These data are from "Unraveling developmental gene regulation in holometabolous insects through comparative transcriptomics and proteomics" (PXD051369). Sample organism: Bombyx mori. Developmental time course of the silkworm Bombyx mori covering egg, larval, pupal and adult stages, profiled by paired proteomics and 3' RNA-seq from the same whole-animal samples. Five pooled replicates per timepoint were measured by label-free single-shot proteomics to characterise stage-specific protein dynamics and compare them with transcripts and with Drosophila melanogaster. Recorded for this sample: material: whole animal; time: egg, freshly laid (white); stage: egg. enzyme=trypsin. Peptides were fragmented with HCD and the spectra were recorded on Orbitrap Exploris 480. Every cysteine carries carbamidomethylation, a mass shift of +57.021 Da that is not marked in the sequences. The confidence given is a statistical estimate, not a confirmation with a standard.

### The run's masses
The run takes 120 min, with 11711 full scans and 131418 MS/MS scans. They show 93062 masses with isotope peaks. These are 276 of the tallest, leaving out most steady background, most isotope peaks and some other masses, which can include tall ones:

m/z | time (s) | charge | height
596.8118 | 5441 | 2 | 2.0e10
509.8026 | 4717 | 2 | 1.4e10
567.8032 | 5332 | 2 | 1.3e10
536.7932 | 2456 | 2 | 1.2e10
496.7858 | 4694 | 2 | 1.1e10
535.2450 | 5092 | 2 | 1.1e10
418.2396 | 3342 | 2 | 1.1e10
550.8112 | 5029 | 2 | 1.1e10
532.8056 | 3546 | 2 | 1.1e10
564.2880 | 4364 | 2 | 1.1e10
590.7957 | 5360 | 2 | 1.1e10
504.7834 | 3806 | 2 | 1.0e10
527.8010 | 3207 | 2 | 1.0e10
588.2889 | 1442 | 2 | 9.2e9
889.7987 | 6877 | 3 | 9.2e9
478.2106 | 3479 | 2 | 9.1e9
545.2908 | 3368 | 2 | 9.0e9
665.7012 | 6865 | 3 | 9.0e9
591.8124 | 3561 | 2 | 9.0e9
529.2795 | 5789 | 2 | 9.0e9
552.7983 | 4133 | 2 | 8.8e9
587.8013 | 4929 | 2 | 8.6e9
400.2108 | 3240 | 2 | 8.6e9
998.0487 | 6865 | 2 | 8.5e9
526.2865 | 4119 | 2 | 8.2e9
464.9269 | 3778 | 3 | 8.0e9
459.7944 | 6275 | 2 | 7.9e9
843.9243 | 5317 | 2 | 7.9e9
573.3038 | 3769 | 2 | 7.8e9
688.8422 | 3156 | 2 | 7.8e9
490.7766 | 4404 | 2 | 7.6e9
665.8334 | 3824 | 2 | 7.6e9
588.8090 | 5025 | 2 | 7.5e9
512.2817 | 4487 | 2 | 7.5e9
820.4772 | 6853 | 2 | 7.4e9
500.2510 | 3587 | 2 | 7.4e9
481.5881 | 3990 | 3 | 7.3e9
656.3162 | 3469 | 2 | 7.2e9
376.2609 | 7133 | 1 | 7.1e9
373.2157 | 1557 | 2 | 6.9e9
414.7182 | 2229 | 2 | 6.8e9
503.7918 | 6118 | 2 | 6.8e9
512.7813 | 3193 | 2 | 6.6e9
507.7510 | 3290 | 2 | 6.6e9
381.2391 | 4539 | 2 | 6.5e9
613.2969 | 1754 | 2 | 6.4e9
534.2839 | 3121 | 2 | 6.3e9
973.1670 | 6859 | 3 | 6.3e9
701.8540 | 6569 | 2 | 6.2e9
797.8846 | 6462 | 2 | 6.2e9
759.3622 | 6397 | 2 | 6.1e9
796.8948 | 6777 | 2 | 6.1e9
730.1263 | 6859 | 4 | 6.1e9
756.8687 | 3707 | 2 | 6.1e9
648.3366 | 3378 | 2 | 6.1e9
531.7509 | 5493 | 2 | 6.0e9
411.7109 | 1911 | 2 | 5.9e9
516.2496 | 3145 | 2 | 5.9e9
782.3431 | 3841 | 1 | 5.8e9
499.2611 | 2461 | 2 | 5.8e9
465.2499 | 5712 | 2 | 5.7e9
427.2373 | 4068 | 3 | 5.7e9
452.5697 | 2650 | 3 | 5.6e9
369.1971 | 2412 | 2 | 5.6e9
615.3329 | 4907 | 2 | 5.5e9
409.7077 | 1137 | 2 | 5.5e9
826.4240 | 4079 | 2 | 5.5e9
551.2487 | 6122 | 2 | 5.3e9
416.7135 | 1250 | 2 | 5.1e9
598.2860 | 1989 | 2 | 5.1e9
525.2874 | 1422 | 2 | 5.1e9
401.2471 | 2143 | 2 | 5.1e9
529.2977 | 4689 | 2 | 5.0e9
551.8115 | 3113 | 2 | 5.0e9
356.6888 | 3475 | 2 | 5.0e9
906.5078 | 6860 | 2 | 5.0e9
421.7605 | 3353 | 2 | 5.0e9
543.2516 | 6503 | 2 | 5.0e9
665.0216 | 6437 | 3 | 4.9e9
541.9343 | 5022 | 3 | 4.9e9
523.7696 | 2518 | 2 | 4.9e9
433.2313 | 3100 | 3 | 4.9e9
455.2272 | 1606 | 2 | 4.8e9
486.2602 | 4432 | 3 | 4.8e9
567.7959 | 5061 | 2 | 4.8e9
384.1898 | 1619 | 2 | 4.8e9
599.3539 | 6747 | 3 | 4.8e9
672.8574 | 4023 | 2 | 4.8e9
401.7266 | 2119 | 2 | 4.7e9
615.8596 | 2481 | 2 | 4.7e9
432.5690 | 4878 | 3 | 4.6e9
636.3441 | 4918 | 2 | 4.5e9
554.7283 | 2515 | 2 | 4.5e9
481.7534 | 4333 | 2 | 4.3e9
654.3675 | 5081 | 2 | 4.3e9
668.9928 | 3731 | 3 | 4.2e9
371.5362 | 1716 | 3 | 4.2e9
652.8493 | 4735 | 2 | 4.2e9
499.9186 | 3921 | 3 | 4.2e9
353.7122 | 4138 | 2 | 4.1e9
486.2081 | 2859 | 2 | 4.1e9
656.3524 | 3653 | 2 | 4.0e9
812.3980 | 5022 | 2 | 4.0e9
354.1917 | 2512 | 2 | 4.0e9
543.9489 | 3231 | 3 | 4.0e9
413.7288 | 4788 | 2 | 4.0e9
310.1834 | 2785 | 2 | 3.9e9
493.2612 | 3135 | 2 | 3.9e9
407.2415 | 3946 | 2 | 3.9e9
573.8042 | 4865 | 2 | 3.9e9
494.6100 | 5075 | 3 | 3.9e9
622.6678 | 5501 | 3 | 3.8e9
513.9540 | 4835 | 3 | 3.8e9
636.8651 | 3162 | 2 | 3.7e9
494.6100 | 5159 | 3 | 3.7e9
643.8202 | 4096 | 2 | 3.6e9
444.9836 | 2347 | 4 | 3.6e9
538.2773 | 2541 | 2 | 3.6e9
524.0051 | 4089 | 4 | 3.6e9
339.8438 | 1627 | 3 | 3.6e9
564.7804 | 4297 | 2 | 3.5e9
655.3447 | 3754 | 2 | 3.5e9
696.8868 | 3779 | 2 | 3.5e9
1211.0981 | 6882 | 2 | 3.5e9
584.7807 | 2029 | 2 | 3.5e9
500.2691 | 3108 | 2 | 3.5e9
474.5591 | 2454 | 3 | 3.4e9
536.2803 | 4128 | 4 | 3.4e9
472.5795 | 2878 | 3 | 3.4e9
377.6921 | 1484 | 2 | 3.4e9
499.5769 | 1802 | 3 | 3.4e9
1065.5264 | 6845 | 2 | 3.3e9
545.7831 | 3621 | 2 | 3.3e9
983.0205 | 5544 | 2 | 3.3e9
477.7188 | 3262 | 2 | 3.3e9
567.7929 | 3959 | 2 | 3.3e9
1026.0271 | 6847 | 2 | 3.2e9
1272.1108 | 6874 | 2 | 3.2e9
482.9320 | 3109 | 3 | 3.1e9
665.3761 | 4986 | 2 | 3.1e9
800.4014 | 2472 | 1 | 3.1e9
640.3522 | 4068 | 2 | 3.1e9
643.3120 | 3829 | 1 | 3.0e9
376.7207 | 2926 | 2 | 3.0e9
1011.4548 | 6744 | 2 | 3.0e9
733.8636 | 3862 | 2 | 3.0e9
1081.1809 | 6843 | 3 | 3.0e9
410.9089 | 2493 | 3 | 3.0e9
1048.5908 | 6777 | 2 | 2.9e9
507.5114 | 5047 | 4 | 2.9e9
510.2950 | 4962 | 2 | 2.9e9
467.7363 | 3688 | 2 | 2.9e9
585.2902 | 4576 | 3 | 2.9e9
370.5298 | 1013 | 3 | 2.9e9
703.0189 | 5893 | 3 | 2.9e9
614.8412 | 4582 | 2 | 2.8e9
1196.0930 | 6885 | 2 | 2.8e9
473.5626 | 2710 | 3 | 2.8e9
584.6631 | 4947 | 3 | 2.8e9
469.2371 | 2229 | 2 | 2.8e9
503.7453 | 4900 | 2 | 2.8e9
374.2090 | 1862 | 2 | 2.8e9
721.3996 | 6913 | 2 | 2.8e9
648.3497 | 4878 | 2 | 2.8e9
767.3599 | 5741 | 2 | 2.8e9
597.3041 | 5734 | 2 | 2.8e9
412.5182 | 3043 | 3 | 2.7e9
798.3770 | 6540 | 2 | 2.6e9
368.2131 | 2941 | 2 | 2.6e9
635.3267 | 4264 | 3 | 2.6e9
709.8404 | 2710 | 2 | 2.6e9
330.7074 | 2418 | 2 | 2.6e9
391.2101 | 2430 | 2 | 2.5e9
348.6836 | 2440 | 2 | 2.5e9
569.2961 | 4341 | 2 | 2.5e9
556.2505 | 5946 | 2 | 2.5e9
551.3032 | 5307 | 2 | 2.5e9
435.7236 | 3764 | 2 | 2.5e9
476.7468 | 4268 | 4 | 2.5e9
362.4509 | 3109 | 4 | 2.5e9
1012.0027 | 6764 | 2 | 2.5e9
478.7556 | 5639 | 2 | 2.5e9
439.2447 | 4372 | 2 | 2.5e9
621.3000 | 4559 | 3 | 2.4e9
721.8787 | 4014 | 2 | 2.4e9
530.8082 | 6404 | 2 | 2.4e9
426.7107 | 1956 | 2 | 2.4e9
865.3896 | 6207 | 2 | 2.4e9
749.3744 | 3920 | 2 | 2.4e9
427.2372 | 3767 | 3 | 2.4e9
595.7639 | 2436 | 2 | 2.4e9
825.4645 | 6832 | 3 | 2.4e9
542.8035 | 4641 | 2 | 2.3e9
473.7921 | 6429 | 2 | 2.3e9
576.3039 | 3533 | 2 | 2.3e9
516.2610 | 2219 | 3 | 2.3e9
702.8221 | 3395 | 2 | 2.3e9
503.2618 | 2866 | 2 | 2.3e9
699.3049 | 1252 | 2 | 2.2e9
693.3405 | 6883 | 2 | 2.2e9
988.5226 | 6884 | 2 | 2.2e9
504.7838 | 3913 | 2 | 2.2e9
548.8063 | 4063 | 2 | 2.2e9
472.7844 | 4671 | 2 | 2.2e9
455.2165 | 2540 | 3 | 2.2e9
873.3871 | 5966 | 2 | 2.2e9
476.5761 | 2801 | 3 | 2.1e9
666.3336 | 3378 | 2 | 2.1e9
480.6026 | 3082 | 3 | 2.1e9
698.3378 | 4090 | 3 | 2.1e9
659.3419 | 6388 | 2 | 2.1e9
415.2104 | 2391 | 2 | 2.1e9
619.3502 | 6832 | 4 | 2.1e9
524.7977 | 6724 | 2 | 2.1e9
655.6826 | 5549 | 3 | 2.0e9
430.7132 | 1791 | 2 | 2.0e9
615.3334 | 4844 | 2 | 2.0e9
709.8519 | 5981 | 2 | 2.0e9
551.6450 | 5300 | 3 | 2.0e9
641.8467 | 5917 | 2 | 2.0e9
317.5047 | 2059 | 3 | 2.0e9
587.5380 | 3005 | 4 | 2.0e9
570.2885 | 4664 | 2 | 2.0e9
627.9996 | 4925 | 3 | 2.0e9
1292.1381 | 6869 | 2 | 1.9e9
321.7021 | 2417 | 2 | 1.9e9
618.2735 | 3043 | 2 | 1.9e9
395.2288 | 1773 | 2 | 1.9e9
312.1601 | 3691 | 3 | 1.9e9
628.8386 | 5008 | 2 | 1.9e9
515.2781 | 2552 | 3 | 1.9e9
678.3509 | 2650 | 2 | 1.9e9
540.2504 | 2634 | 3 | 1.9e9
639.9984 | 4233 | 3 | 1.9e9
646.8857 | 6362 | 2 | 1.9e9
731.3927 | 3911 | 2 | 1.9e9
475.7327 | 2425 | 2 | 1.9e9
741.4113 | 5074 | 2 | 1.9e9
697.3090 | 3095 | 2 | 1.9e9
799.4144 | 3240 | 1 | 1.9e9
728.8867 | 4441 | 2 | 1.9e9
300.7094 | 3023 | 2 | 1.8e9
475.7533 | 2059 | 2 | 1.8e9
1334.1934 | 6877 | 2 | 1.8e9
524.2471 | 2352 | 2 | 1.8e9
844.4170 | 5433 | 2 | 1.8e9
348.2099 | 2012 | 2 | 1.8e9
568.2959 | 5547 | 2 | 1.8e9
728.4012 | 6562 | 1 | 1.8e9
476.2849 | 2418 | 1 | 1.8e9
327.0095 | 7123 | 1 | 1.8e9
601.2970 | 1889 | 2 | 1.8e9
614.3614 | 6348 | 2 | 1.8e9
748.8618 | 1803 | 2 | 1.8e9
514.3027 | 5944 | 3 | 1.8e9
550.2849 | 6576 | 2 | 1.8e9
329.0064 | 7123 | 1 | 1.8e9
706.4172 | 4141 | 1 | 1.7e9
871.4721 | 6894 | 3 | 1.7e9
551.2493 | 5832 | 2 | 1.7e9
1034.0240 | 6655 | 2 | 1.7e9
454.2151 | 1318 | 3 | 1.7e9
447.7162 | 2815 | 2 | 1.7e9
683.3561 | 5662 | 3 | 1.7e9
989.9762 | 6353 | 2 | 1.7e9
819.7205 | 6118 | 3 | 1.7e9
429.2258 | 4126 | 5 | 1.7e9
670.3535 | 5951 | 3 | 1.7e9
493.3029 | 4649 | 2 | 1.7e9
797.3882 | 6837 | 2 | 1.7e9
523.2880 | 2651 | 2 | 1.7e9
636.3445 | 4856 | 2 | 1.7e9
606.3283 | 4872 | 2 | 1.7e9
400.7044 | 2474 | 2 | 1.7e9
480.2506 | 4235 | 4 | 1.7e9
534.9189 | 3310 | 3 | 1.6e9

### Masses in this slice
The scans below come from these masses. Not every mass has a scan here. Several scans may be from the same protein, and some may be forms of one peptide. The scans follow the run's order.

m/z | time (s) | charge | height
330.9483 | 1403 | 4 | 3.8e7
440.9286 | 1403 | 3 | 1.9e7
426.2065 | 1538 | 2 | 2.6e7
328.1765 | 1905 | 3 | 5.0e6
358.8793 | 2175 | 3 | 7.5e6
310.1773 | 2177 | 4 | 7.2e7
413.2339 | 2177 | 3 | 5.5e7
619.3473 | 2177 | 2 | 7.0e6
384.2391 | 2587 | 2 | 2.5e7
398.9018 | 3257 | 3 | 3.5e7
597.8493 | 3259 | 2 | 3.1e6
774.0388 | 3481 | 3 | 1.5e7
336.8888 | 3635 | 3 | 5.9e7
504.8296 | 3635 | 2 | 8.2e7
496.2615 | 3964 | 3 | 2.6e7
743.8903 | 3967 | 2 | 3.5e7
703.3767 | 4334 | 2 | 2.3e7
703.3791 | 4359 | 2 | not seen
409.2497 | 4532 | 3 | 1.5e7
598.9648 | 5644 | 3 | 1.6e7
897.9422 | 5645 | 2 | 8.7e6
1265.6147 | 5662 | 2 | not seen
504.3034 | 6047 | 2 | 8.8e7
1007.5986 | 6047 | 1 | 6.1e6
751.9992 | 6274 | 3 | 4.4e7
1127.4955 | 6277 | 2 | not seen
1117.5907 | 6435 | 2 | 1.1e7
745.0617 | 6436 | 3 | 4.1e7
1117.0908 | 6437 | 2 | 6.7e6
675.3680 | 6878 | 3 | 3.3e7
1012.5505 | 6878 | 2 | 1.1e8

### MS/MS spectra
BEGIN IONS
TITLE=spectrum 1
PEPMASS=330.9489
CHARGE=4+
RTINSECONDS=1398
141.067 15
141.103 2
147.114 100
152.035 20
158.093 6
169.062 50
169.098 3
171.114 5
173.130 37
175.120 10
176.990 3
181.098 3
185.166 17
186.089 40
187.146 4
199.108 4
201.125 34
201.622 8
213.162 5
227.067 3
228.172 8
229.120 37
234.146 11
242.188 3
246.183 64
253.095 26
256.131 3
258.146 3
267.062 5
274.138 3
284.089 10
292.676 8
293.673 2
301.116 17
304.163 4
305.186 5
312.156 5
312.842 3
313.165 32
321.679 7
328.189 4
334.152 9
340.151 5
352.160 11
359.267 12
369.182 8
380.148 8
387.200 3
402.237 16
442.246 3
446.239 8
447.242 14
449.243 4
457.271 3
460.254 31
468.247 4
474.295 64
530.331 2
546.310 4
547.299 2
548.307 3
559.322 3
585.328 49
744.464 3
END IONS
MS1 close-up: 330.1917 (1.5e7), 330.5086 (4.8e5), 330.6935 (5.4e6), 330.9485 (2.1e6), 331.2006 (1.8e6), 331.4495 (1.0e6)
Peak assignments:
  147.114 y1 +K
  234.146 y2 +S
  305.186 y3 +A
  402.237 y4 +P
  201.622 y4++
  530.331 y5 +K
  744.464 y7 +TL
  253.095 b2 +HD
  352.160 b3 +V
  334.152 b3-H2O
  256.131 int(PAS)
First choice: HDVKPTLKPASK (prob. 0.99)
Protein: Inter-alpha-trypsin inhibitor heavy chain H4-like (A0A8R2HM57)

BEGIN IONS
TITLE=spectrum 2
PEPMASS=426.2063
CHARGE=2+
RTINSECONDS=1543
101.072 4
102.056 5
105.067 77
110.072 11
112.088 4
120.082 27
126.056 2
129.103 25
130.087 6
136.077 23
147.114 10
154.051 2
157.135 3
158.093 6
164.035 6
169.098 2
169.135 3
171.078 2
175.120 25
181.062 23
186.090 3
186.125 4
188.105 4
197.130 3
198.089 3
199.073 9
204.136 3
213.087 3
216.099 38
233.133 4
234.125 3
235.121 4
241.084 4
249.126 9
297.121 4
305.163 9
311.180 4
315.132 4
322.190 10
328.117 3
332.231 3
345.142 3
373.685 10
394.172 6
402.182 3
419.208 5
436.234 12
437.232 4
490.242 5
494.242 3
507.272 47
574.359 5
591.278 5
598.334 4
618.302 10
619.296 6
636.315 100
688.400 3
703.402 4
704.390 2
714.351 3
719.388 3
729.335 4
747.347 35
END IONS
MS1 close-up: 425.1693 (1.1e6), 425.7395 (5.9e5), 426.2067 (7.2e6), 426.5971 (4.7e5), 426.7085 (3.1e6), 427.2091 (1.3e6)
Peak assignments:
  175.120 y1 +R
  322.190 y2 +F
  436.234 y3 +N
  507.272 y4 +A
  636.315 y5 +E
  216.099 b2 +SQ
  345.142 b3 +E
  158.093 y1-NH3
  305.163 y2-NH3
  419.208 y3-NH3
  490.242 y4-NH3
  618.302 y5-H2O
  747.347 y6-NH3
  373.685 y6-H2O++
  198.089 b2-H2O
  199.073 b2-NH3
  328.117 b3-NH3
  188.105 a2
  186.090 int(AN)
  297.121 int(EAN-H2O)
  315.132 int(EAN)
  101.072 imm Q
  102.056 imm E
  112.088 imm R-NH3
  120.082 imm F
First choice: SQEANFR (prob. 0.99)
Protein: Inter-alpha-trypsin inhibitor heavy chain H4-like (A0A8R2HM57)

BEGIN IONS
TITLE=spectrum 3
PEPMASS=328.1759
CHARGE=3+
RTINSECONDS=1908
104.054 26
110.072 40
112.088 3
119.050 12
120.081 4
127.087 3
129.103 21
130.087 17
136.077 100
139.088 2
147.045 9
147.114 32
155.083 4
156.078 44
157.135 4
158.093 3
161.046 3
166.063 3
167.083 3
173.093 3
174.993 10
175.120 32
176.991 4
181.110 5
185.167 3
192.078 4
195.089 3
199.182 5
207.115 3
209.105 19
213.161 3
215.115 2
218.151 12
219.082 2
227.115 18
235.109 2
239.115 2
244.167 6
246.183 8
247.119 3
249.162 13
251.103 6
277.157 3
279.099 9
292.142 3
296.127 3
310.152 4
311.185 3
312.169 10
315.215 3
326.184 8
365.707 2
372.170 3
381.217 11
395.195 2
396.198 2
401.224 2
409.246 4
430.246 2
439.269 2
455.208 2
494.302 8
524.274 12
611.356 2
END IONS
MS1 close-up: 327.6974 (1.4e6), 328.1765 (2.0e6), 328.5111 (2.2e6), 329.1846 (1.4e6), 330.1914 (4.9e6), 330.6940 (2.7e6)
Peak assignments:
  156.078 y1 +H
  227.115 y2 +A
  326.184 y3 +V
  439.269 y4 +I
  611.356 y6 +TA
  235.109 b2 +YA
  372.170 b3 +H
  209.105 y2-H2O
  365.707 y7-H2O++
  401.224 y8-H2O++
  455.208 b4-H2O
  207.115 a2
  292.142 int(AHT-H2O)
  310.152 int(AHT)
  110.072 imm H
  136.077 imm Y
First choice: YAHTAIVAH (prob. 0.99)
Protein: Inter-alpha-trypsin inhibitor heavy chain H4-like (A0A8R2HM57)

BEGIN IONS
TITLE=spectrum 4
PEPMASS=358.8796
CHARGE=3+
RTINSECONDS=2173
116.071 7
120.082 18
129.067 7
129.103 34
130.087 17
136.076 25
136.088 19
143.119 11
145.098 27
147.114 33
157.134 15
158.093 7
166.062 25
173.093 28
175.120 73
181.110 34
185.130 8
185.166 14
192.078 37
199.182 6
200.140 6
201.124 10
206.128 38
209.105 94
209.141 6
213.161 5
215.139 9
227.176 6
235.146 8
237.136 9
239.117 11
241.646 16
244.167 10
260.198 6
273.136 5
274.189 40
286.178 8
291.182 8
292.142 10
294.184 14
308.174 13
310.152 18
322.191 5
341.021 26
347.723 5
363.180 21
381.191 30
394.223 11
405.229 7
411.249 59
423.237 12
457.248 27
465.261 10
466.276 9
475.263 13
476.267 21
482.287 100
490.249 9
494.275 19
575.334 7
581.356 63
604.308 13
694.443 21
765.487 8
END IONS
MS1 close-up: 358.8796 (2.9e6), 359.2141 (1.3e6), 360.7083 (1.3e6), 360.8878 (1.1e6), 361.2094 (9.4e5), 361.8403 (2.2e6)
Peak assignments:
  175.120 y1 +R
  274.189 y2 +V
  411.249 y3 +H
  206.128 y3++
  482.287 y4 +A
  241.646 y4++
  581.356 y5 +V
  291.182 y5++
  694.443 y6 +I
  347.723 y6++
  209.105 b2 +AH
  310.152 b3 +T
  381.191 b4 +A
  494.275 b5 +I
  158.093 y1-NH3
  394.223 y3-NH3
  465.261 y4-NH3
  292.142 b3-H2O
  363.180 b4-H2O
  476.267 b5-H2O
  575.334 b6-H2O
  181.110 a2
  145.098 int(TA-CO)
  157.134 int(AI-CO)
  173.093 int(TA)
  185.130 int(AI)
  185.166 int(IV-CO)
  209.141 int(HV-CO)
  213.161 int(IV)
  237.136 int(HV)
  239.117 int(HT)
  286.178 int(TAI)
  308.174 int(VAH)
  423.237 int(HTAI)
First choice: AHTAIVAHVR (prob. 0.99)
Protein: Inter-alpha-trypsin inhibitor heavy chain H4-like (A0A8R2HM57)

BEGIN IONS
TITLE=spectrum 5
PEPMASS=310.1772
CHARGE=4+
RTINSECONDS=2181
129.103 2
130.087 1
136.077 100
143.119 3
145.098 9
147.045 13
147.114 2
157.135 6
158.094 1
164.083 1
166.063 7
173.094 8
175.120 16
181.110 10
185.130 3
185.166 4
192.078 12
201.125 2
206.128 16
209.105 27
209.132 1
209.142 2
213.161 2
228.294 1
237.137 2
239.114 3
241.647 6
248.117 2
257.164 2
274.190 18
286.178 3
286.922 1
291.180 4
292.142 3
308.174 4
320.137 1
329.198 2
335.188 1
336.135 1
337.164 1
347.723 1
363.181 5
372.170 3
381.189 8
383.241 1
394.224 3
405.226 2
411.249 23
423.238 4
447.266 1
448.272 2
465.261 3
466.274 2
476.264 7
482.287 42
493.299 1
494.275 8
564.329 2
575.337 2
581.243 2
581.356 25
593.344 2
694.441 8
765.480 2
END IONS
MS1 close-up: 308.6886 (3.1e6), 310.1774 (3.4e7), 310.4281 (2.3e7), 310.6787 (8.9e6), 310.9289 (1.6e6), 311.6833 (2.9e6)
Compared with scan 4, this peptide measures about 163.06 Da heavier. The two peak together, so the shorter may have broken off the longer in the ion source. Shared peaks include that scan's y3, y3++, y4, y4++, y5, y5++, y6 and y6++. Shifted by that mass: scan 4's b2 to 372.170 (b3 here).
Peak assignments:
  175.120 y1 +R
  274.190 y2 +V
  411.249 y3 +H
  206.128 y3++
  482.287 y4 +A
  241.647 y4++
  581.356 y5 +V
  291.180 y5++
  694.441 y6 +I
  347.723 y6++
  765.480 y7 +A
  383.241 y7++
  372.170 b3 +YAH
  158.094 y1-NH3
  257.164 y2-NH3
  394.224 y3-NH3
  465.261 y4-NH3
  564.329 y5-NH3
  405.226 b8-H2O++
  145.098 int(TA-CO)
  157.135 int(AI-CO)
  173.094 int(TA)
  181.110 int(AH-CO)
  185.130 int(AI)
  185.166 int(IV-CO)
  209.105 int(AH)
  209.142 int(HV-CO)
  213.161 int(IV)
  237.137 int(HV)
  239.114 int(HT)
  286.178 int(TAI)
  308.174 int(VAH)
  381.189 int(AHTA)
  423.238 int(HTAI)
  136.077 imm Y
First choice: YAHTAIVAHVR (prob. 0.99)
Protein: Inter-alpha-trypsin inhibitor heavy chain H4-like (A0A8R2HM57)

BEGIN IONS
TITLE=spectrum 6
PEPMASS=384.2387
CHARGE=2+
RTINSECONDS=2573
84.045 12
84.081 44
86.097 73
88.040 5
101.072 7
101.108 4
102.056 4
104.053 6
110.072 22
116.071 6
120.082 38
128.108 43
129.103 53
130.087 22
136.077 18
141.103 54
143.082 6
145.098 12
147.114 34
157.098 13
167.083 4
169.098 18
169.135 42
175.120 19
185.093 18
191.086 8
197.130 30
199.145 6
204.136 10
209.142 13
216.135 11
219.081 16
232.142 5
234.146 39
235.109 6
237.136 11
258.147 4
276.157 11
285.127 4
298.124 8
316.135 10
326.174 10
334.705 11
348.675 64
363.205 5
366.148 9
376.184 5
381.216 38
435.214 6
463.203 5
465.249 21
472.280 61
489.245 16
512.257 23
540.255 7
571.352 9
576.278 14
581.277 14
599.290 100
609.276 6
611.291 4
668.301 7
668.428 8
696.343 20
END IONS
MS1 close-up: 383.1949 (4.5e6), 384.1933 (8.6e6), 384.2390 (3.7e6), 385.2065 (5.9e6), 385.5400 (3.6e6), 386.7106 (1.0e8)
Peak assignments:
  147.114 y1 +K
  276.157 y2 +E
  472.280 y4 +PV
  571.352 y5 +V
  334.705 y6++ +P
  197.130 b2 +VP
  129.103 y1-H2O
  130.087 y1-NH3
  258.147 y2-H2O
  169.135 a2
  84.045 imm E-H2O
  84.081 imm K-NH3
  101.108 imm K
  102.056 imm E
First choice: VPVPVEK (prob. 0.95)
Protein: Inter-alpha-trypsin inhibitor heavy chain H4-like (A0A8R2HM57)

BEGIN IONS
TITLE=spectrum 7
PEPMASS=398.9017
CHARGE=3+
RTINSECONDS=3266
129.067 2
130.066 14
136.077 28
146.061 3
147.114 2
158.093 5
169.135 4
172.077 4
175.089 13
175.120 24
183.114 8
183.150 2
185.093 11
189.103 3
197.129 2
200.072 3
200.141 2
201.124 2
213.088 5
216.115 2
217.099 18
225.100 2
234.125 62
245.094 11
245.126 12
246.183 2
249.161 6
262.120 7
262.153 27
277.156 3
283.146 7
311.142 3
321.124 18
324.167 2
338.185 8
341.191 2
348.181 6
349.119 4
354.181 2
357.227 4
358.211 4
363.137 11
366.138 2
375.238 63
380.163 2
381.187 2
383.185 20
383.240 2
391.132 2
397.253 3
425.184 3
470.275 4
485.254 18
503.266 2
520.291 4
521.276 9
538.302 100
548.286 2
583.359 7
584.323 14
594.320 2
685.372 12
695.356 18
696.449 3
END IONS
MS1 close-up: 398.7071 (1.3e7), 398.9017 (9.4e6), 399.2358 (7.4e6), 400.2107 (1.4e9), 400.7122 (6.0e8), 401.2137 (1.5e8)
Peak assignments:
  147.114 y1 +K
  246.183 y2 +V
  383.240 y3 +H
  470.275 y4 +S
  583.359 y5 +L
  696.449 y6 +L
  397.253 y7++ +P
  200.141 a2
First choice: QVSSPLLSHVK (prob. 0.90)
Protein: Inter-alpha-trypsin inhibitor heavy chain H4-like (A0A8R2HM57)

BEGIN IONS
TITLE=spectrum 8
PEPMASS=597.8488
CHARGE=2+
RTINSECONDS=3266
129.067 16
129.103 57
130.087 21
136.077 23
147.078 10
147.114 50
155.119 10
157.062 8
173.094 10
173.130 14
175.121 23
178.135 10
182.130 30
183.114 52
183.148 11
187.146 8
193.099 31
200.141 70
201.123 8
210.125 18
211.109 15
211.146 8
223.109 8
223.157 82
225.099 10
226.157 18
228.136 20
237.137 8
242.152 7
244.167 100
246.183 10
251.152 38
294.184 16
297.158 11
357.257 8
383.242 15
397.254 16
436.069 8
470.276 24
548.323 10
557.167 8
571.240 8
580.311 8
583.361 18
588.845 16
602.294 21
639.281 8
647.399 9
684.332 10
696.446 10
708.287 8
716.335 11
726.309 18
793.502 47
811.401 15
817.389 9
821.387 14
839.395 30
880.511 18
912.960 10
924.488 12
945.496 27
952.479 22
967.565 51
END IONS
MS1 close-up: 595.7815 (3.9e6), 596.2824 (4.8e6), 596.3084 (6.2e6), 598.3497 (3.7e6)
Same neutral mass as scan 7, in a different charge state and at about the same time. The peaks in common include that scan's y1, y2, y3, y4, y5, y6 and y7++.
Peak assignments:
  147.114 y1 +K
  246.183 y2 +V
  383.242 y3 +H
  470.276 y4 +S
  583.361 y5 +L
  696.446 y6 +L
  793.502 y7 +P
  397.254 y7++
  967.565 y9 +SS
  228.136 b2 +QV
  129.103 y1-H2O
  130.087 y1-NH3
  210.125 b2-H2O
  211.109 b2-NH3
  297.158 b3-H2O
  200.141 a2
  588.845 prec-H2O++
  548.323 int(PLLSH)
First choice: QVSSPLLSHVK (prob. 0.99)
Protein: Inter-alpha-trypsin inhibitor heavy chain H4-like (A0A8R2HM57)

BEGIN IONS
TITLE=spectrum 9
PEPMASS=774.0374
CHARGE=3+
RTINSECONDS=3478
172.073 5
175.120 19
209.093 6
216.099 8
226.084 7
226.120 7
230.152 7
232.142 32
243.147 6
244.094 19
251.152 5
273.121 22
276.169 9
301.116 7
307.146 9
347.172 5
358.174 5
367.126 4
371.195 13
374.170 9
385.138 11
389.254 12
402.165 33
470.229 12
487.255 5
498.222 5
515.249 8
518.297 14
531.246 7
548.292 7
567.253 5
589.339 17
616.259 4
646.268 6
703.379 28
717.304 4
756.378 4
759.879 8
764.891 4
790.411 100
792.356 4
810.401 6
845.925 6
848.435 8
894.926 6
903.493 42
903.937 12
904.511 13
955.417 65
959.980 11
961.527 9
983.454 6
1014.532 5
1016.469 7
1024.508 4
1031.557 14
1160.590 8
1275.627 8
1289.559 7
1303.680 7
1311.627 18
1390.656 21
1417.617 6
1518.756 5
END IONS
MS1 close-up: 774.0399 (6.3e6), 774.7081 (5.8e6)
Peak assignments:
  175.120 y1 +R
  276.169 y2 +T
  389.254 y3 +I
  518.297 y4 +E
  589.339 y5 +A
  703.379 y6 +N
  790.411 y7 +S
  903.493 y8 +I
  1031.557 y9 +Q
  1160.590 y10 +E
  1275.627 y11 +D
  1390.656 y12 +D
  1518.756 y13 +K
  759.879 y13++
  810.401 y14++ +T
  845.925 y15++ +A
  959.980 y17++ +ID
  1024.508 y18++ +E
  273.121 b3 +TGN
  402.165 b4 +E
  515.249 b5 +I
  1289.559 b12
  1417.617 b13 +Q
  1014.532 y9-NH3
  894.926 y16-NH3++
  385.138 b4-NH3
  498.222 b5-NH3
  374.170 a4
  487.255 a5
  172.073 int(GN)
  216.099 int(NE-CO)
  226.084 int(NE-H2O)
  230.152 int(TK)
  244.094 int(NE)
  301.116 int(GNE)
  371.195 int(EQI)
First choice: TGNEIDATKDDEQISNAEITR (prob. 0.99)
Protein: Inter-alpha-trypsin inhibitor heavy chain H4-like (A0A8R2HM57)

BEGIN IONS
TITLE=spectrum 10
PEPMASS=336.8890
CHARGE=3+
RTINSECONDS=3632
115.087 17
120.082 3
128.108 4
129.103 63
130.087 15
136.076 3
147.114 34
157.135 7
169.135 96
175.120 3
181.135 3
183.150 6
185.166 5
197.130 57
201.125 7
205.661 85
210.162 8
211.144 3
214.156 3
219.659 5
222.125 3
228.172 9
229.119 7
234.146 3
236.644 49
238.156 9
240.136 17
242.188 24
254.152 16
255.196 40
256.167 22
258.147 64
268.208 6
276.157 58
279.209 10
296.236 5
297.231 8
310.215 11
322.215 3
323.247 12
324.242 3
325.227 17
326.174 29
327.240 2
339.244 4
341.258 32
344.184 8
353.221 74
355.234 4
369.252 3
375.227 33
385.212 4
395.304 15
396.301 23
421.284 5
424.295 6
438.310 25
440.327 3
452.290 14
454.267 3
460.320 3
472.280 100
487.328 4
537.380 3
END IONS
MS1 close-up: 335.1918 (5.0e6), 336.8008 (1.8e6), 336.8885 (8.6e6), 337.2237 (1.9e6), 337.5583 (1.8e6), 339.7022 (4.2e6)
Against scan 6, this peptide measures about 241.18 Da heavier. The peaks in common include scan 6's y1, y2 and y4. Moved by the same mass: that scan's b2 to 438.310 (b4 here).
Peak assignments:
  147.114 y1 +K
  276.157 y2 +E
  375.227 y3 +V
  472.280 y4 +P
  236.644 y4++
  242.188 b2 +IK
  341.258 b3 +V
  438.310 b4 +P
  219.659 b4++
  537.380 b5 +V
  129.103 y1-H2O
  130.087 y1-NH3
  258.147 y2-H2O
  454.267 y4-H2O
  323.247 b3-H2O
  421.284 b4-NH3
  211.144 b4-NH3++
  325.227 int(KVP)
  326.174 int(PVE)
  424.295 int(KVPV)
First choice: IKVPVPVEK (prob. 0.99)
Protein: Inter-alpha-trypsin inhibitor heavy chain H4-like (A0A8R2HM57)

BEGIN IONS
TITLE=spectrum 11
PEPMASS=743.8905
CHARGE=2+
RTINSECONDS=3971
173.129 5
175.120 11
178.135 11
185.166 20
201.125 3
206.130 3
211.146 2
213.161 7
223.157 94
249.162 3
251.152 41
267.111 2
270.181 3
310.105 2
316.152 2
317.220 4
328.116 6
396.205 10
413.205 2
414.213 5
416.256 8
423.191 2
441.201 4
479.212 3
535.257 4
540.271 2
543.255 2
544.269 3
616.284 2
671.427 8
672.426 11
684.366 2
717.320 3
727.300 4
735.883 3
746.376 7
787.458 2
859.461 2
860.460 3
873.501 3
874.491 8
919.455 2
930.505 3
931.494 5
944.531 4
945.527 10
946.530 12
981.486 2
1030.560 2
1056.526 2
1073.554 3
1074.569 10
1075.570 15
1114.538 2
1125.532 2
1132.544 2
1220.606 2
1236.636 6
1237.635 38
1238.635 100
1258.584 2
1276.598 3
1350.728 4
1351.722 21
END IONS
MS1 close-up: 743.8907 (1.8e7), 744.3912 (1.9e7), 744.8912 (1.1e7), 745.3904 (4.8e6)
Peak assignments:
  175.120 y1 +R
  416.256 y3 +QL
  671.427 y6 +AAL
  873.501 y8 +SD
  944.531 y9 +A
  1073.554 y10 +E
  1236.636 y11 +Y
  251.152 b2 +HI
  414.213 b3 +Y
  543.255 b4 +E
  1056.526 y10-NH3
  396.205 b3-H2O
  223.157 a2
First choice: HIYEASDAALQLR (prob. 0.99)
Protein: Inter-alpha-trypsin inhibitor heavy chain H4-like (A0A8R2HM57)

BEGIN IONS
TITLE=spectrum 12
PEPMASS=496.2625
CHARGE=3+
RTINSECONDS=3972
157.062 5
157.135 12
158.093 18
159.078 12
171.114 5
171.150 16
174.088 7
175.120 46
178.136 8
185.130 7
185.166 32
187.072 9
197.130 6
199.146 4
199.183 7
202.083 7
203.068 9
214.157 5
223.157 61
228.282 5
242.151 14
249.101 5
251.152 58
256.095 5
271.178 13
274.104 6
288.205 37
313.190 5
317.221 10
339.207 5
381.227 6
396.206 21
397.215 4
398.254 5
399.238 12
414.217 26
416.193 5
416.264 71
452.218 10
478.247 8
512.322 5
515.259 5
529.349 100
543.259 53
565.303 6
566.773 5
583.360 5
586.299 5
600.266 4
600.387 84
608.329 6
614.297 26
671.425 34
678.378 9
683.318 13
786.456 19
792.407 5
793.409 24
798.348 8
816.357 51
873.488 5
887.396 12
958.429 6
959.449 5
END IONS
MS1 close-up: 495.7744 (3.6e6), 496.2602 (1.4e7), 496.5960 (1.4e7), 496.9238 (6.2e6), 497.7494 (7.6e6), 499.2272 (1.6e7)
Same neutral mass as scan 11, in a different charge state and at about the same time. Shared peaks include scan 11's b2, b3, b4, y1, y3, y6 and y8.
Peak assignments:
  175.120 y1 +R
  288.205 y2 +L
  416.264 y3 +Q
  529.349 y4 +L
  600.387 y5 +A
  671.425 y6 +A
  786.456 y7 +D
  873.488 y8 +S
  251.152 b2 +HI
  414.217 b3 +Y
  543.259 b4 +E
  614.297 b5 +A
  816.357 b7 +SD
  887.396 b8 +A
  958.429 b9 +A
  158.093 y1-NH3
  271.178 y2-NH3
  398.254 y3-H2O
  399.238 y3-NH3
  512.322 y4-NH3
  583.360 y5-NH3
  396.206 b3-H2O
  683.318 b6-H2O
  798.348 b7-H2O
  223.157 a2
  586.299 a5
  157.135 int(AL-CO)
  159.078 int(AS)
  185.130 int(AL)
  187.072 int(DA)
  203.068 int(SD)
  214.157 int(LQ-CO)
  242.151 int(LQ)
  256.095 int(ASD-H2O)
  274.104 int(ASD)
  313.190 int(ALQ)
First choice: HIYEASDAALQLR (prob. 0.99)
Protein: Inter-alpha-trypsin inhibitor heavy chain H4-like (A0A8R2HM57)

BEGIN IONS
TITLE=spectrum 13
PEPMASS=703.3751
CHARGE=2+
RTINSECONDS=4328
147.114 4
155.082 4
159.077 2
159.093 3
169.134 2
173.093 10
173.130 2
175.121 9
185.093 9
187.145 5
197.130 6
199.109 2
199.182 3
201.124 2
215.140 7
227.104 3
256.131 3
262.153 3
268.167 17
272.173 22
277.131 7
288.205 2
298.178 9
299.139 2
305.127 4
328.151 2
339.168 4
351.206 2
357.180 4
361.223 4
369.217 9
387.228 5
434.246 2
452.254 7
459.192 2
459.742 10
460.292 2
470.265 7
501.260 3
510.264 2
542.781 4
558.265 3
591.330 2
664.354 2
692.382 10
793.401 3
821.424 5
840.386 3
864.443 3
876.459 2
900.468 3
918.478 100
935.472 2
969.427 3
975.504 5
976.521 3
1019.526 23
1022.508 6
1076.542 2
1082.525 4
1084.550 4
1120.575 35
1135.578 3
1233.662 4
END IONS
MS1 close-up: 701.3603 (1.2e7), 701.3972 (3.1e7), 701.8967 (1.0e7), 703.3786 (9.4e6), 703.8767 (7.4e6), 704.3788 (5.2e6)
Peak assignments:
  175.121 y1 +R
  262.153 y2 +S
  361.223 y3 +V
  460.292 y4 +V
  591.330 y5 +M
  692.382 y6 +T
  821.424 y7 +E
  918.478 y8 +P
  459.742 y8++
  1019.526 y9 +T
  510.264 y9++
  1120.575 y10 +T
  1233.662 y11 +I
  173.093 b2 +AT
  387.228 b4 +IT
  900.468 y8-H2O
  501.260 y9-H2O++
  155.082 b2-H2O
  268.167 b3-H2O
  369.217 b4-H2O
  470.265 b5-H2O
  187.145 int(TI-CO)
  197.130 int(TI-H2O)
  199.109 int(TP)
  215.140 int(TI)
  227.104 int(PE)
  328.151 int(TPE)
  459.192 int(PETM)
  558.265 int(PETMV)
First choice: ATITTPETMVVSR (prob. 0.99)
Protein: Inter-alpha-trypsin inhibitor heavy chain H4-like (A0A8R2HM57)

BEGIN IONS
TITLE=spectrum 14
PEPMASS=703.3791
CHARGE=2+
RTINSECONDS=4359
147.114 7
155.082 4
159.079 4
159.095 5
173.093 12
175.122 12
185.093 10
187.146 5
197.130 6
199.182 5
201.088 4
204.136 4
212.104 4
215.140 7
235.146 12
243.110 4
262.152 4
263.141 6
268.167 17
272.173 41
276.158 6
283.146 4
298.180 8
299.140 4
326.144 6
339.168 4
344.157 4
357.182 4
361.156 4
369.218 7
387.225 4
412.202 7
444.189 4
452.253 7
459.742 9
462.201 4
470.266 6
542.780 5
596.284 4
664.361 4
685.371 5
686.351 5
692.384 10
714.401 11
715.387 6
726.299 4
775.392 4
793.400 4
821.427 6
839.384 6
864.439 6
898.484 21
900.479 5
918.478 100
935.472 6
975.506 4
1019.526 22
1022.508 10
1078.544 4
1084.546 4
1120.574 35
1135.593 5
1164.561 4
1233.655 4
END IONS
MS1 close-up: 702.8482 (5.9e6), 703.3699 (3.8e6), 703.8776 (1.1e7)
Same precursor as scan 13. The peaks in common include scan 13's y2, y6, y7, y8, y8++, y9, y10 and y11.
Peak assignments:
  175.122 y1 +R
  262.152 y2 +S
  692.384 y6
  821.427 y7 +E
  918.478 y8 +P
  459.742 y8++
  1019.526 y9 +T
  1120.574 y10 +T
  1233.655 y11 +I
  173.093 b2 +AT
  387.225 b4 +IT
  900.479 y8-H2O
  155.082 b2-H2O
  268.167 b3-H2O
  369.218 b4-H2O
  470.266 b5-H2O
  187.146 int(TI-CO)
  197.130 int(TI-H2O)
  215.140 int(TI)
First choice: ATITTPETMVVSR (prob. 0.99)
Protein: Inter-alpha-trypsin inhibitor heavy chain H4-like (A0A8R2HM57)

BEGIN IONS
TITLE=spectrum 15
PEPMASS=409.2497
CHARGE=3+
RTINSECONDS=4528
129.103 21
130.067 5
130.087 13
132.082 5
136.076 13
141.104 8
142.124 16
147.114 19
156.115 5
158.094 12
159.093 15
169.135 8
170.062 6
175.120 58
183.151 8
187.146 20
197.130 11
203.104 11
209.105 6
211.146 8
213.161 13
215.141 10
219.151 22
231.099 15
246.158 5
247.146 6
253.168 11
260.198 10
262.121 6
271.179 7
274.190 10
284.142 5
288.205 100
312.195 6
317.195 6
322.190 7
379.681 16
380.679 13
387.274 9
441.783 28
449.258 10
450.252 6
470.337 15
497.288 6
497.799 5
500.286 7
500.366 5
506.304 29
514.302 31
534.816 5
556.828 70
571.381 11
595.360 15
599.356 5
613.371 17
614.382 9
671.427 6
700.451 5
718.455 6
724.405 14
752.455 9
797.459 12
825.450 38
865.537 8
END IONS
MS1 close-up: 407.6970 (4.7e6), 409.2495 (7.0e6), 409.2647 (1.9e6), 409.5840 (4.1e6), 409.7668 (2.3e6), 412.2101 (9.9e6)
Peak assignments:
  175.120 y1 +R
  288.205 y2 +I
  514.302 y4 +PE
  441.783 y7++ +LRV
  506.304 y8++ +E
  556.828 y9++ +T
  215.141 b2 +IT
  613.371 b5 +ELR
  158.094 y1-NH3
  271.179 y2-NH3
  865.537 y7-NH3
  197.130 b2-H2O
  595.360 b5-H2O
  187.146 a2
  203.104 int(TE-CO)
  231.099 int(TE)
  500.286 int(TELR)
First choice: ITELRVPEIR (prob. 0.99)
Protein: Inter-alpha-trypsin inhibitor heavy chain H4-like (A0A8R2HM57)

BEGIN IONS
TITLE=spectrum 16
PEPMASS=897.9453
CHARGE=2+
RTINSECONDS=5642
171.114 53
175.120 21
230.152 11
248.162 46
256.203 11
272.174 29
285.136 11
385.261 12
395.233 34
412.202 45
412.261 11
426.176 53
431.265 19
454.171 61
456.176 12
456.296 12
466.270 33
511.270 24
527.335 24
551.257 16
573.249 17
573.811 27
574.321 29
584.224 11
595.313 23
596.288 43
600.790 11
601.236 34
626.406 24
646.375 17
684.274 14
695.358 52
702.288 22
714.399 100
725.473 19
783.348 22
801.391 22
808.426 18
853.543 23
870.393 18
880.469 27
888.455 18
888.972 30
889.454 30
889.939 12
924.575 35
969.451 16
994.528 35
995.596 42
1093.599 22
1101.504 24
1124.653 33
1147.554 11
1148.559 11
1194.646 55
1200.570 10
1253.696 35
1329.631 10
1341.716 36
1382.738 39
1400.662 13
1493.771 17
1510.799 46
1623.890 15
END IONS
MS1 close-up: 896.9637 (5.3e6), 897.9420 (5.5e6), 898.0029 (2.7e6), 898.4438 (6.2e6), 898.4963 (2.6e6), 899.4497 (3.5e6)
Peak assignments:
  248.162 y2 +TK
  395.233 y3 +F
  466.270 y4 +A
  595.313 y5 +E
  808.426 y7 +NV
  994.528 y9 +SV
  1093.599 y10 +V
  1194.646 y11 +T
  1341.716 y12 +F
  454.171 b4
  601.236 b5 +F
  702.288 b6 +T
  1101.504 b10
  551.257 b10++
  1200.570 b11 +V
  600.790 b11++
  1329.631 b12 +E
  1400.662 b13 +A
  230.152 y2-H2O
  684.274 b6-H2O
  783.348 b7-H2O
  969.451 b9-H2O
  426.176 a4
  573.249 a5
First choice: DSNHFTVSVNVEAFTK (prob. 0.99)
Protein: Inter-alpha-trypsin inhibitor heavy chain H4-like (A0A8R2HM57)

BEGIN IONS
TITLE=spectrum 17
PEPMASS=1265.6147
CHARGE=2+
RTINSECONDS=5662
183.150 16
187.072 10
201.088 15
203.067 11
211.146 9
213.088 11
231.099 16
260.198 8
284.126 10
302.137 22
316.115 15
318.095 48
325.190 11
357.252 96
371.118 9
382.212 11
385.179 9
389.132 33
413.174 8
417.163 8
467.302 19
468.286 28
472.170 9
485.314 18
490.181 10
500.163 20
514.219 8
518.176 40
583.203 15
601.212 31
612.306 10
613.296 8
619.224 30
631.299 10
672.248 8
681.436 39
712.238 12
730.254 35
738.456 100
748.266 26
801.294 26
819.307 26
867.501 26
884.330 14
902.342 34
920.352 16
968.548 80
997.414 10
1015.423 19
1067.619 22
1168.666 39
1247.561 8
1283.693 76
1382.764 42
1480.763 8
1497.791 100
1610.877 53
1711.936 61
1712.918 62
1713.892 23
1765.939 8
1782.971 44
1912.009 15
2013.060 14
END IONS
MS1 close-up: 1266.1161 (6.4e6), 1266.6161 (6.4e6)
Peak assignments:
  260.198 y2 +IK
  357.252 y3 +P
  485.314 y4 +Q
  681.436 y6 +PV
  738.456 y7 +G
  867.501 y8 +E
  968.548 y9 +T
  1067.619 y10 +V
  1168.666 y11 +T
  1283.693 y12 +D
  1382.764 y13 +V
  1497.791 y14 +D
  1610.877 y15 +L
  1711.936 y16 +T
  1782.971 y17 +A
  1912.009 y18 +E
  2013.060 y19 +T
  203.067 b2 +SD
  318.095 b3 +D
  389.132 b4 +A
  518.176 b5 +E
  619.224 b6 +T
  748.266 b7 +E
  819.307 b8 +A
  920.352 b9 +T
  467.302 y4-H2O
  468.286 y4-NH3
  1480.763 y14-NH3
  1765.939 y17-NH3
  371.118 b4-H2O
  500.163 b5-H2O
  601.212 b6-H2O
  730.254 b7-H2O
  801.294 b8-H2O
  902.342 b9-H2O
  1015.423 b10-H2O
  490.181 a5
  183.150 int(PI-CO)
  187.072 int(DA)
  201.088 int(AE)
  211.146 int(PI)
  213.088 int(ET-H2O)
  231.099 int(ET)
  284.126 int(EGP)
  302.137 int(AET)
  316.115 int(DAE)
  325.190 int(PVQ)
  382.212 int(GPVQ)
  417.163 int(DAET)
First choice: SDDAETEATLDVDTVTEGPVQPIK (prob. 0.99)
Protein: Inter-alpha-trypsin inhibitor heavy chain H4-like (A0A8R2HM57)

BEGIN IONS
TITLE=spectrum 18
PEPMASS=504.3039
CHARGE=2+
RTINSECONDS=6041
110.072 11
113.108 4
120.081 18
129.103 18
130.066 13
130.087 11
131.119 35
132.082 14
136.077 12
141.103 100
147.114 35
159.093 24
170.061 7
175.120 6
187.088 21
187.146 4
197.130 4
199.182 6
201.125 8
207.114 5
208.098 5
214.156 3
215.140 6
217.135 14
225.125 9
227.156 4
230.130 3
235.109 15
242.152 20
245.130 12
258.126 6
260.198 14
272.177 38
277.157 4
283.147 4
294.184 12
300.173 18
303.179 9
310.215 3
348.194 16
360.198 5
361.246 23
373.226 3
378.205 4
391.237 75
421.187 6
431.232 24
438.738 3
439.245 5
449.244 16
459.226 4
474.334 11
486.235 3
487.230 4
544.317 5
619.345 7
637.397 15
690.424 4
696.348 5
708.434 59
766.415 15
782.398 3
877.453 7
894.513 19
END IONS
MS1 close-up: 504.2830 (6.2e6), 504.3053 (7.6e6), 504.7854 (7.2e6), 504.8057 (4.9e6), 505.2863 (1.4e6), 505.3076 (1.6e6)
Peak assignments:
  147.114 y1 +K
  260.198 y2 +I
  361.246 y3 +T
  474.334 y4 +L
  637.397 y5 +Y
  708.434 y6 +A
  894.513 y7 +W
  300.173 b2 +LW
  129.103 y1-H2O
  130.087 y1-NH3
  690.424 y6-H2O
  439.245 y7-NH3++
  272.177 a2
  348.194 int(AYL)
  378.205 int(YLT)
  421.187 int(WAY)
  449.244 int(AYLT)
  136.077 imm Y
  159.093 imm W
First choice: LWAYLTIK (prob. 0.99)
Protein: Inter-alpha-trypsin inhibitor heavy chain H4-like (A0A8R2HM57)

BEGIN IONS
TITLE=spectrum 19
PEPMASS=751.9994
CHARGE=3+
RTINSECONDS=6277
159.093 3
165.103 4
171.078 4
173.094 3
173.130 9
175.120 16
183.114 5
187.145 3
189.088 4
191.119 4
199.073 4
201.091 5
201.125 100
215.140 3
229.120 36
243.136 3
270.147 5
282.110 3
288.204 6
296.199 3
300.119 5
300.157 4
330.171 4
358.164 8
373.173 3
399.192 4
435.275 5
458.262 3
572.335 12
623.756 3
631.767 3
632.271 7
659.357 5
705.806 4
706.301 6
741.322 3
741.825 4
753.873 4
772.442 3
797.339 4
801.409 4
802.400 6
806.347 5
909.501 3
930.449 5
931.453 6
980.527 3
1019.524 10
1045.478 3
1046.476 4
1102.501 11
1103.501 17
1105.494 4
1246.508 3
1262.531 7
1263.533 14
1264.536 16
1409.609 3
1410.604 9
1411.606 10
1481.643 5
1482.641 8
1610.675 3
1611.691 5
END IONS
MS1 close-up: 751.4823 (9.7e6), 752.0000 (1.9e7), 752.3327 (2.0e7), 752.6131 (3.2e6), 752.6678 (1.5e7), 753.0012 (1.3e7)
Peak assignments:
  175.120 y1 +R
  288.204 y2 +L
  435.275 y3 +F
  572.335 y4 +H
  801.409 y6 +ND
  930.449 y7 +E
  1045.478 y8 +D
  1102.501 y9 +G
  1262.531 y10 +C
  631.767 y10++
  1409.609 y11 +F
  229.120 b2 +DL
  358.164 b3 +E
  201.125 a2
  330.171 a3
  171.078 int(ST-H2O)
  189.088 int(ST)
  215.140 int(LE-CO)
  243.136 int(LE)
  300.157 int(VEA)
  931.453 y7 13C
  1046.476 y8 13C
First choice: DLESTVEAFCGDENDHFLR (prob. 0.99)
Protein: Inter-alpha-trypsin inhibitor heavy chain H4-like (A0A8R2HM57)

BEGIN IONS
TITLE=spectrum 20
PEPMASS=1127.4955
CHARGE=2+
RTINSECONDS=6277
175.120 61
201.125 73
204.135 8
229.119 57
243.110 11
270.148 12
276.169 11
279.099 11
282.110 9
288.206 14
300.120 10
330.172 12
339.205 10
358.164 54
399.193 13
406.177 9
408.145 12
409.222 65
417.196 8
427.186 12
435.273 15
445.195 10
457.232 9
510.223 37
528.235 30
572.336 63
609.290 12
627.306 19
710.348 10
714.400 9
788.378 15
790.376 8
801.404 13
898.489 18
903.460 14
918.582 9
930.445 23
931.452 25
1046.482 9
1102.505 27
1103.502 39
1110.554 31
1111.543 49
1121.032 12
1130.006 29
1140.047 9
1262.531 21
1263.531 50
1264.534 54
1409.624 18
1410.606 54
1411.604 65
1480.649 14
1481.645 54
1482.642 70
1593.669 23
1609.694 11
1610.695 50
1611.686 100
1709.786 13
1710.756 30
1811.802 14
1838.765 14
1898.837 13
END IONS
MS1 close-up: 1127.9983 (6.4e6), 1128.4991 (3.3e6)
Same neutral mass as scan 19, in a different charge state and at about the same time. Shared peaks include scan 19's y2, y3, y4, y6, y7, y9, y10 and y11.
Peak assignments:
  175.120 y1 +R
  288.206 y2 +L
  435.273 y3 +F
  572.336 y4 +H
  801.404 y6 +ND
  930.445 y7 +E
  1102.505 y9 +GD
  1262.531 y10 +C
  1409.624 y11 +F
  1480.649 y12 +A
  1609.694 y13 +E
  229.119 b2 +DL
  358.164 b3 +E
  445.195 b4 +S
  427.186 b4-H2O
  528.235 b5-H2O
  627.306 b6-H2O
  201.125 a2
  330.172 a3
  931.452 y7 13C
First choice: DLESTVEAFCGDENDHFLR (prob. 0.99)
Protein: Inter-alpha-trypsin inhibitor heavy chain H4-like (A0A8R2HM57)

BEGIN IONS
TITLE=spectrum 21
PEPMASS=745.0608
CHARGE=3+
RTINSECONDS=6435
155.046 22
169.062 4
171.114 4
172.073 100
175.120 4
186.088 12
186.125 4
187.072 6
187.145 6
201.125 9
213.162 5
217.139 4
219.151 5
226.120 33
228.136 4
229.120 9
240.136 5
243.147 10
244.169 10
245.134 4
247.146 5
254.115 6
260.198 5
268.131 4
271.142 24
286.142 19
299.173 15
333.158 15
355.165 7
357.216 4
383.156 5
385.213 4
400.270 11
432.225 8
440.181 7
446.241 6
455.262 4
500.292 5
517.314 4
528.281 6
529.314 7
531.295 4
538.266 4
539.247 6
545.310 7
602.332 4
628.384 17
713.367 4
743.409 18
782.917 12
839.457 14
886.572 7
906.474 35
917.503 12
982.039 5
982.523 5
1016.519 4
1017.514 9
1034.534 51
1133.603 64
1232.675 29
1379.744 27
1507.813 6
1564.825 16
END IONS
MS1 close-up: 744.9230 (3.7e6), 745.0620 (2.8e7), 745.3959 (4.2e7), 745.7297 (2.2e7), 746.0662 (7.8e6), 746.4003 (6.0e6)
Peak assignments:
  244.169 y2 +PK
  400.270 y3 +R
  529.314 y4 +E
  628.384 y5 +V
  743.409 y6 +D
  906.474 y7 +Y
  1034.534 y8 +Q
  1133.603 y9 +V
  1232.675 y10 +V
  1379.744 y11 +F
  1507.813 y12 +Q
  1564.825 y13 +G
  782.917 y13++
  839.457 y14++ +L
  917.503 y16++ +GV
  172.073 b2 +GN
  271.142 b3 +V
  1016.519 y8-H2O
  1017.514 y8-NH3
  155.046 b2-NH3
  254.115 b3-NH3
  383.156 b4-NH3
  440.181 b5-NH3
  538.266 b6-H2O
  539.247 b6-NH3
  243.147 a3
  169.062 int(EG-H2O)
  171.114 int(LG)
  186.088 int(GQ)
  187.072 int(EG)
  201.125 int(VE-CO)
  213.162 int(VL)
  219.151 int(FV-CO)
  228.136 int(VQ)
  229.120 int(VE)
  247.146 int(FV)
  268.131 int(VEG-H2O)
  286.142 int(VEG)
  299.173 int(LGQ)
  333.158 int(GQF)
  385.213 int(VEGV)
  432.225 int(GQFV)
  446.241 int(LGQF)
First choice: GNVEGVLGQFVVQYDVERPK (prob. 0.99)
Protein: Inter-alpha-trypsin inhibitor heavy chain H4-like (A0A8R2HM57)

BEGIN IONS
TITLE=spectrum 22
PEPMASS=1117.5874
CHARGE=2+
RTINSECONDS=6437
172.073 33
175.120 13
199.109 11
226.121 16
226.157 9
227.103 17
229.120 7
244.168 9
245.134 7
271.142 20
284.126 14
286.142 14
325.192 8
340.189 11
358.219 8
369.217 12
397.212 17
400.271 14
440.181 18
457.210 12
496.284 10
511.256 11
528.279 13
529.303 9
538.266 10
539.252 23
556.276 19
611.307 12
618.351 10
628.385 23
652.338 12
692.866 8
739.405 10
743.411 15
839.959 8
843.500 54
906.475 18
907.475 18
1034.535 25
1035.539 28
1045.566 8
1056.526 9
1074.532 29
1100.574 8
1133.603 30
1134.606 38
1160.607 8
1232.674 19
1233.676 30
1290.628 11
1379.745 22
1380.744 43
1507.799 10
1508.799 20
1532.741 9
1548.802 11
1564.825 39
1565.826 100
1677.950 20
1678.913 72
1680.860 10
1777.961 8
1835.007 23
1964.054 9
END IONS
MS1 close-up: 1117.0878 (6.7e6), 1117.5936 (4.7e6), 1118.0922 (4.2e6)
Compared with scan 21, the neutral mass is about 1.00 Da heavier. Shared peaks include that scan's y3, y5, y6, y7, y8, y9, y10 and y11. Moved by the same mass, divided by the ion's charge: that scan's y12 to 1508.799, y13 to 1565.826, y14++ to 839.959.
Peak assignments:
  244.168 y2 +PK
  400.271 y3 +R
  628.385 y5 +VE
  743.411 y6 +D
  906.475 y7 +Y
  1034.535 y8 +Q
  1133.603 y9 +V
  1232.674 y10 +V
  1379.745 y11 +F
  1508.799 y12 +Q(+0.98)
  1565.826 y13 +G
  1678.913 y14 +L
  839.959 y14++
  1777.961 y15 +V
  1835.007 y16 +G
  1964.054 y17 +E
  172.073 b2 +GN
  271.142 b3 +V
  457.210 b5 +EG
  556.276 b6 +V
  226.157 y2-H2O
  1548.802 y13-NH3
  440.181 b5-NH3
  538.266 b6-H2O
  539.252 b6-NH3
  652.338 b7-NH3
  1035.539 b19-H2O++
  528.279 a6
  229.120 int(VE)
  286.142 int(VEG)
  907.475 y7 13C
  1134.606 y9 13C
First choice: GNVEGVLGQ(+0.98)FVVQYDVERPK (prob. 0.85)
Protein: Inter-alpha-trypsin inhibitor heavy chain H4-like (A0A8R2HM57)

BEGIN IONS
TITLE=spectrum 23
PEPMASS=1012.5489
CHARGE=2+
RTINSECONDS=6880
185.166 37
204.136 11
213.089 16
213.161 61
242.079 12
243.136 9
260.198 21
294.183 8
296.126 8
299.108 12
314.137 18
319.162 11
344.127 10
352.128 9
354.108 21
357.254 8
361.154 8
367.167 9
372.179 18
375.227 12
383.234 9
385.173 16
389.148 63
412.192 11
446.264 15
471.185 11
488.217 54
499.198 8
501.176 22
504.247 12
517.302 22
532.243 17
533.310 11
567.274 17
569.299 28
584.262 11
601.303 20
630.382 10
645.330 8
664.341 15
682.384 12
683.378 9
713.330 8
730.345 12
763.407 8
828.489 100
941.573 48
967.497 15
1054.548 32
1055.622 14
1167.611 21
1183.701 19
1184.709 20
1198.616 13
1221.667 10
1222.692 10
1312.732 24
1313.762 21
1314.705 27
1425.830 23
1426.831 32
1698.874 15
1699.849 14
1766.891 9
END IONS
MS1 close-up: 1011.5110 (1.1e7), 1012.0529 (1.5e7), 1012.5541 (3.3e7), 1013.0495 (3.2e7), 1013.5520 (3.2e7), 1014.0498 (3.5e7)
Peak assignments:
  204.136 y2 +GK
  319.162 y3 +D
  664.341 y6 +MTL
  763.407 y7 +V
  967.497 y9 +GF
  1054.548 y10 +S
  1167.611 y11 +I
  1314.705 y12 +F
  1698.874 y16
  213.161 b2 +VL
  185.166 a2
First choice: VLLPDTAFISGFVMTLDGK (prob. 0.90)
Protein: Inter-alpha-trypsin inhibitor heavy chain H4-like (A0A8R2HM57)

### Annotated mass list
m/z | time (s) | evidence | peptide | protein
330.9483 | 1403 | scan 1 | HDVKPTLKPASK | Inter-alpha-trypsin inhibitor heavy chain H4-like (A0A8R2HM57)
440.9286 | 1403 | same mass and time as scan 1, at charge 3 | HDVKPTLKPASK | Inter-alpha-trypsin inhibitor heavy chain H4-like (A0A8R2HM57)
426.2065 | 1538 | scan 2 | SQEANFR | Inter-alpha-trypsin inhibitor heavy chain H4-like (A0A8R2HM57)
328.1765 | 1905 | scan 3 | YAHTAIVAH | Inter-alpha-trypsin inhibitor heavy chain H4-like (A0A8R2HM57)
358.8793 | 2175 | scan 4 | AHTAIVAHVR | Inter-alpha-trypsin inhibitor heavy chain H4-like (A0A8R2HM57)
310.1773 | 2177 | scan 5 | YAHTAIVAHVR | Inter-alpha-trypsin inhibitor heavy chain H4-like (A0A8R2HM57)
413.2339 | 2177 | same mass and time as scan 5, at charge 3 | YAHTAIVAHVR | Inter-alpha-trypsin inhibitor heavy chain H4-like (A0A8R2HM57)
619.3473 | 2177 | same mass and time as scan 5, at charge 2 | YAHTAIVAHVR | Inter-alpha-trypsin inhibitor heavy chain H4-like (A0A8R2HM57)
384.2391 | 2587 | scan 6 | VPVPVEK | Inter-alpha-trypsin inhibitor heavy chain H4-like (A0A8R2HM57)
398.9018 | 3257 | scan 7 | QVSSPLLSHVK | Inter-alpha-trypsin inhibitor heavy chain H4-like (A0A8R2HM57)
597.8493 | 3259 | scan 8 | QVSSPLLSHVK | Inter-alpha-trypsin inhibitor heavy chain H4-like (A0A8R2HM57)
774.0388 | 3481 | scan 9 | TGNEIDATKDDEQISNAEITR | Inter-alpha-trypsin inhibitor heavy chain H4-like (A0A8R2HM57)
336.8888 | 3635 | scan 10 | IKVPVPVEK | Inter-alpha-trypsin inhibitor heavy chain H4-like (A0A8R2HM57)
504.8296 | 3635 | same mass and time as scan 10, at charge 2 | IKVPVPVEK | Inter-alpha-trypsin inhibitor heavy chain H4-like (A0A8R2HM57)
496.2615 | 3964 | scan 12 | HIYEASDAALQLR | Inter-alpha-trypsin inhibitor heavy chain H4-like (A0A8R2HM57)
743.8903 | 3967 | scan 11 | HIYEASDAALQLR | Inter-alpha-trypsin inhibitor heavy chain H4-like (A0A8R2HM57)
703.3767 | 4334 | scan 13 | ATITTPETMVVSR | Inter-alpha-trypsin inhibitor heavy chain H4-like (A0A8R2HM57)
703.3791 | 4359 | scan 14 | ATITTPETMVVSR | Inter-alpha-trypsin inhibitor heavy chain H4-like (A0A8R2HM57)
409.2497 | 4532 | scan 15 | ITELRVPEIR | Inter-alpha-trypsin inhibitor heavy chain H4-like (A0A8R2HM57)
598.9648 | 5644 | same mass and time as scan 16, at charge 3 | DSNHFTVSVNVEAFTK | Inter-alpha-trypsin inhibitor heavy chain H4-like (A0A8R2HM57)
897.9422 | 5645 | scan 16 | DSNHFTVSVNVEAFTK | Inter-alpha-trypsin inhibitor heavy chain H4-like (A0A8R2HM57)
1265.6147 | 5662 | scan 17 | SDDAETEATLDVDTVTEGPVQPIK | Inter-alpha-trypsin inhibitor heavy chain H4-like (A0A8R2HM57)
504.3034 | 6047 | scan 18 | LWAYLTIK | Inter-alpha-trypsin inhibitor heavy chain H4-like (A0A8R2HM57)
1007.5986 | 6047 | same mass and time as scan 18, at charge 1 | LWAYLTIK | Inter-alpha-trypsin inhibitor heavy chain H4-like (A0A8R2HM57)
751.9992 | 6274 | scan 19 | DLESTVEAFCGDENDHFLR | Inter-alpha-trypsin inhibitor heavy chain H4-like (A0A8R2HM57)
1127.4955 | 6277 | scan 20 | DLESTVEAFCGDENDHFLR | Inter-alpha-trypsin inhibitor heavy chain H4-like (A0A8R2HM57)
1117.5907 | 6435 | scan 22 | GNVEGVLGQ(+0.98)FVVQYDVERPK | Inter-alpha-trypsin inhibitor heavy chain H4-like (A0A8R2HM57)
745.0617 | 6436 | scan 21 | GNVEGVLGQFVVQYDVERPK | Inter-alpha-trypsin inhibitor heavy chain H4-like (A0A8R2HM57)
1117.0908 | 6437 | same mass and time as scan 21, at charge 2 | GNVEGVLGQFVVQYDVERPK | Inter-alpha-trypsin inhibitor heavy chain H4-like (A0A8R2HM57)
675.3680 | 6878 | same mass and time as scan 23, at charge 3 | VLLPDTAFISGFVMTLDGK | Inter-alpha-trypsin inhibitor heavy chain H4-like (A0A8R2HM57)
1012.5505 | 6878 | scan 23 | VLLPDTAFISGFVMTLDGK | Inter-alpha-trypsin inhibitor heavy chain H4-like (A0A8R2HM57)

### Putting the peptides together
- Scans 1, 2, 3, 4, 5, 6, 7, 8, 9, 10, 11, 12, 13, 14, 15, 16, 17, 18, 19, 20, 21, 22 and 23: 18 peptides of Inter-alpha-trypsin inhibitor heavy chain H4-like (A0A8R2HM57). These scans cover residues 23-59, 73-83, 89-114, 149-164, 209-239, 272-291, 385-396, 517-529, 534-544, 583-601, 608-616 and 624-631 of its 898 residues.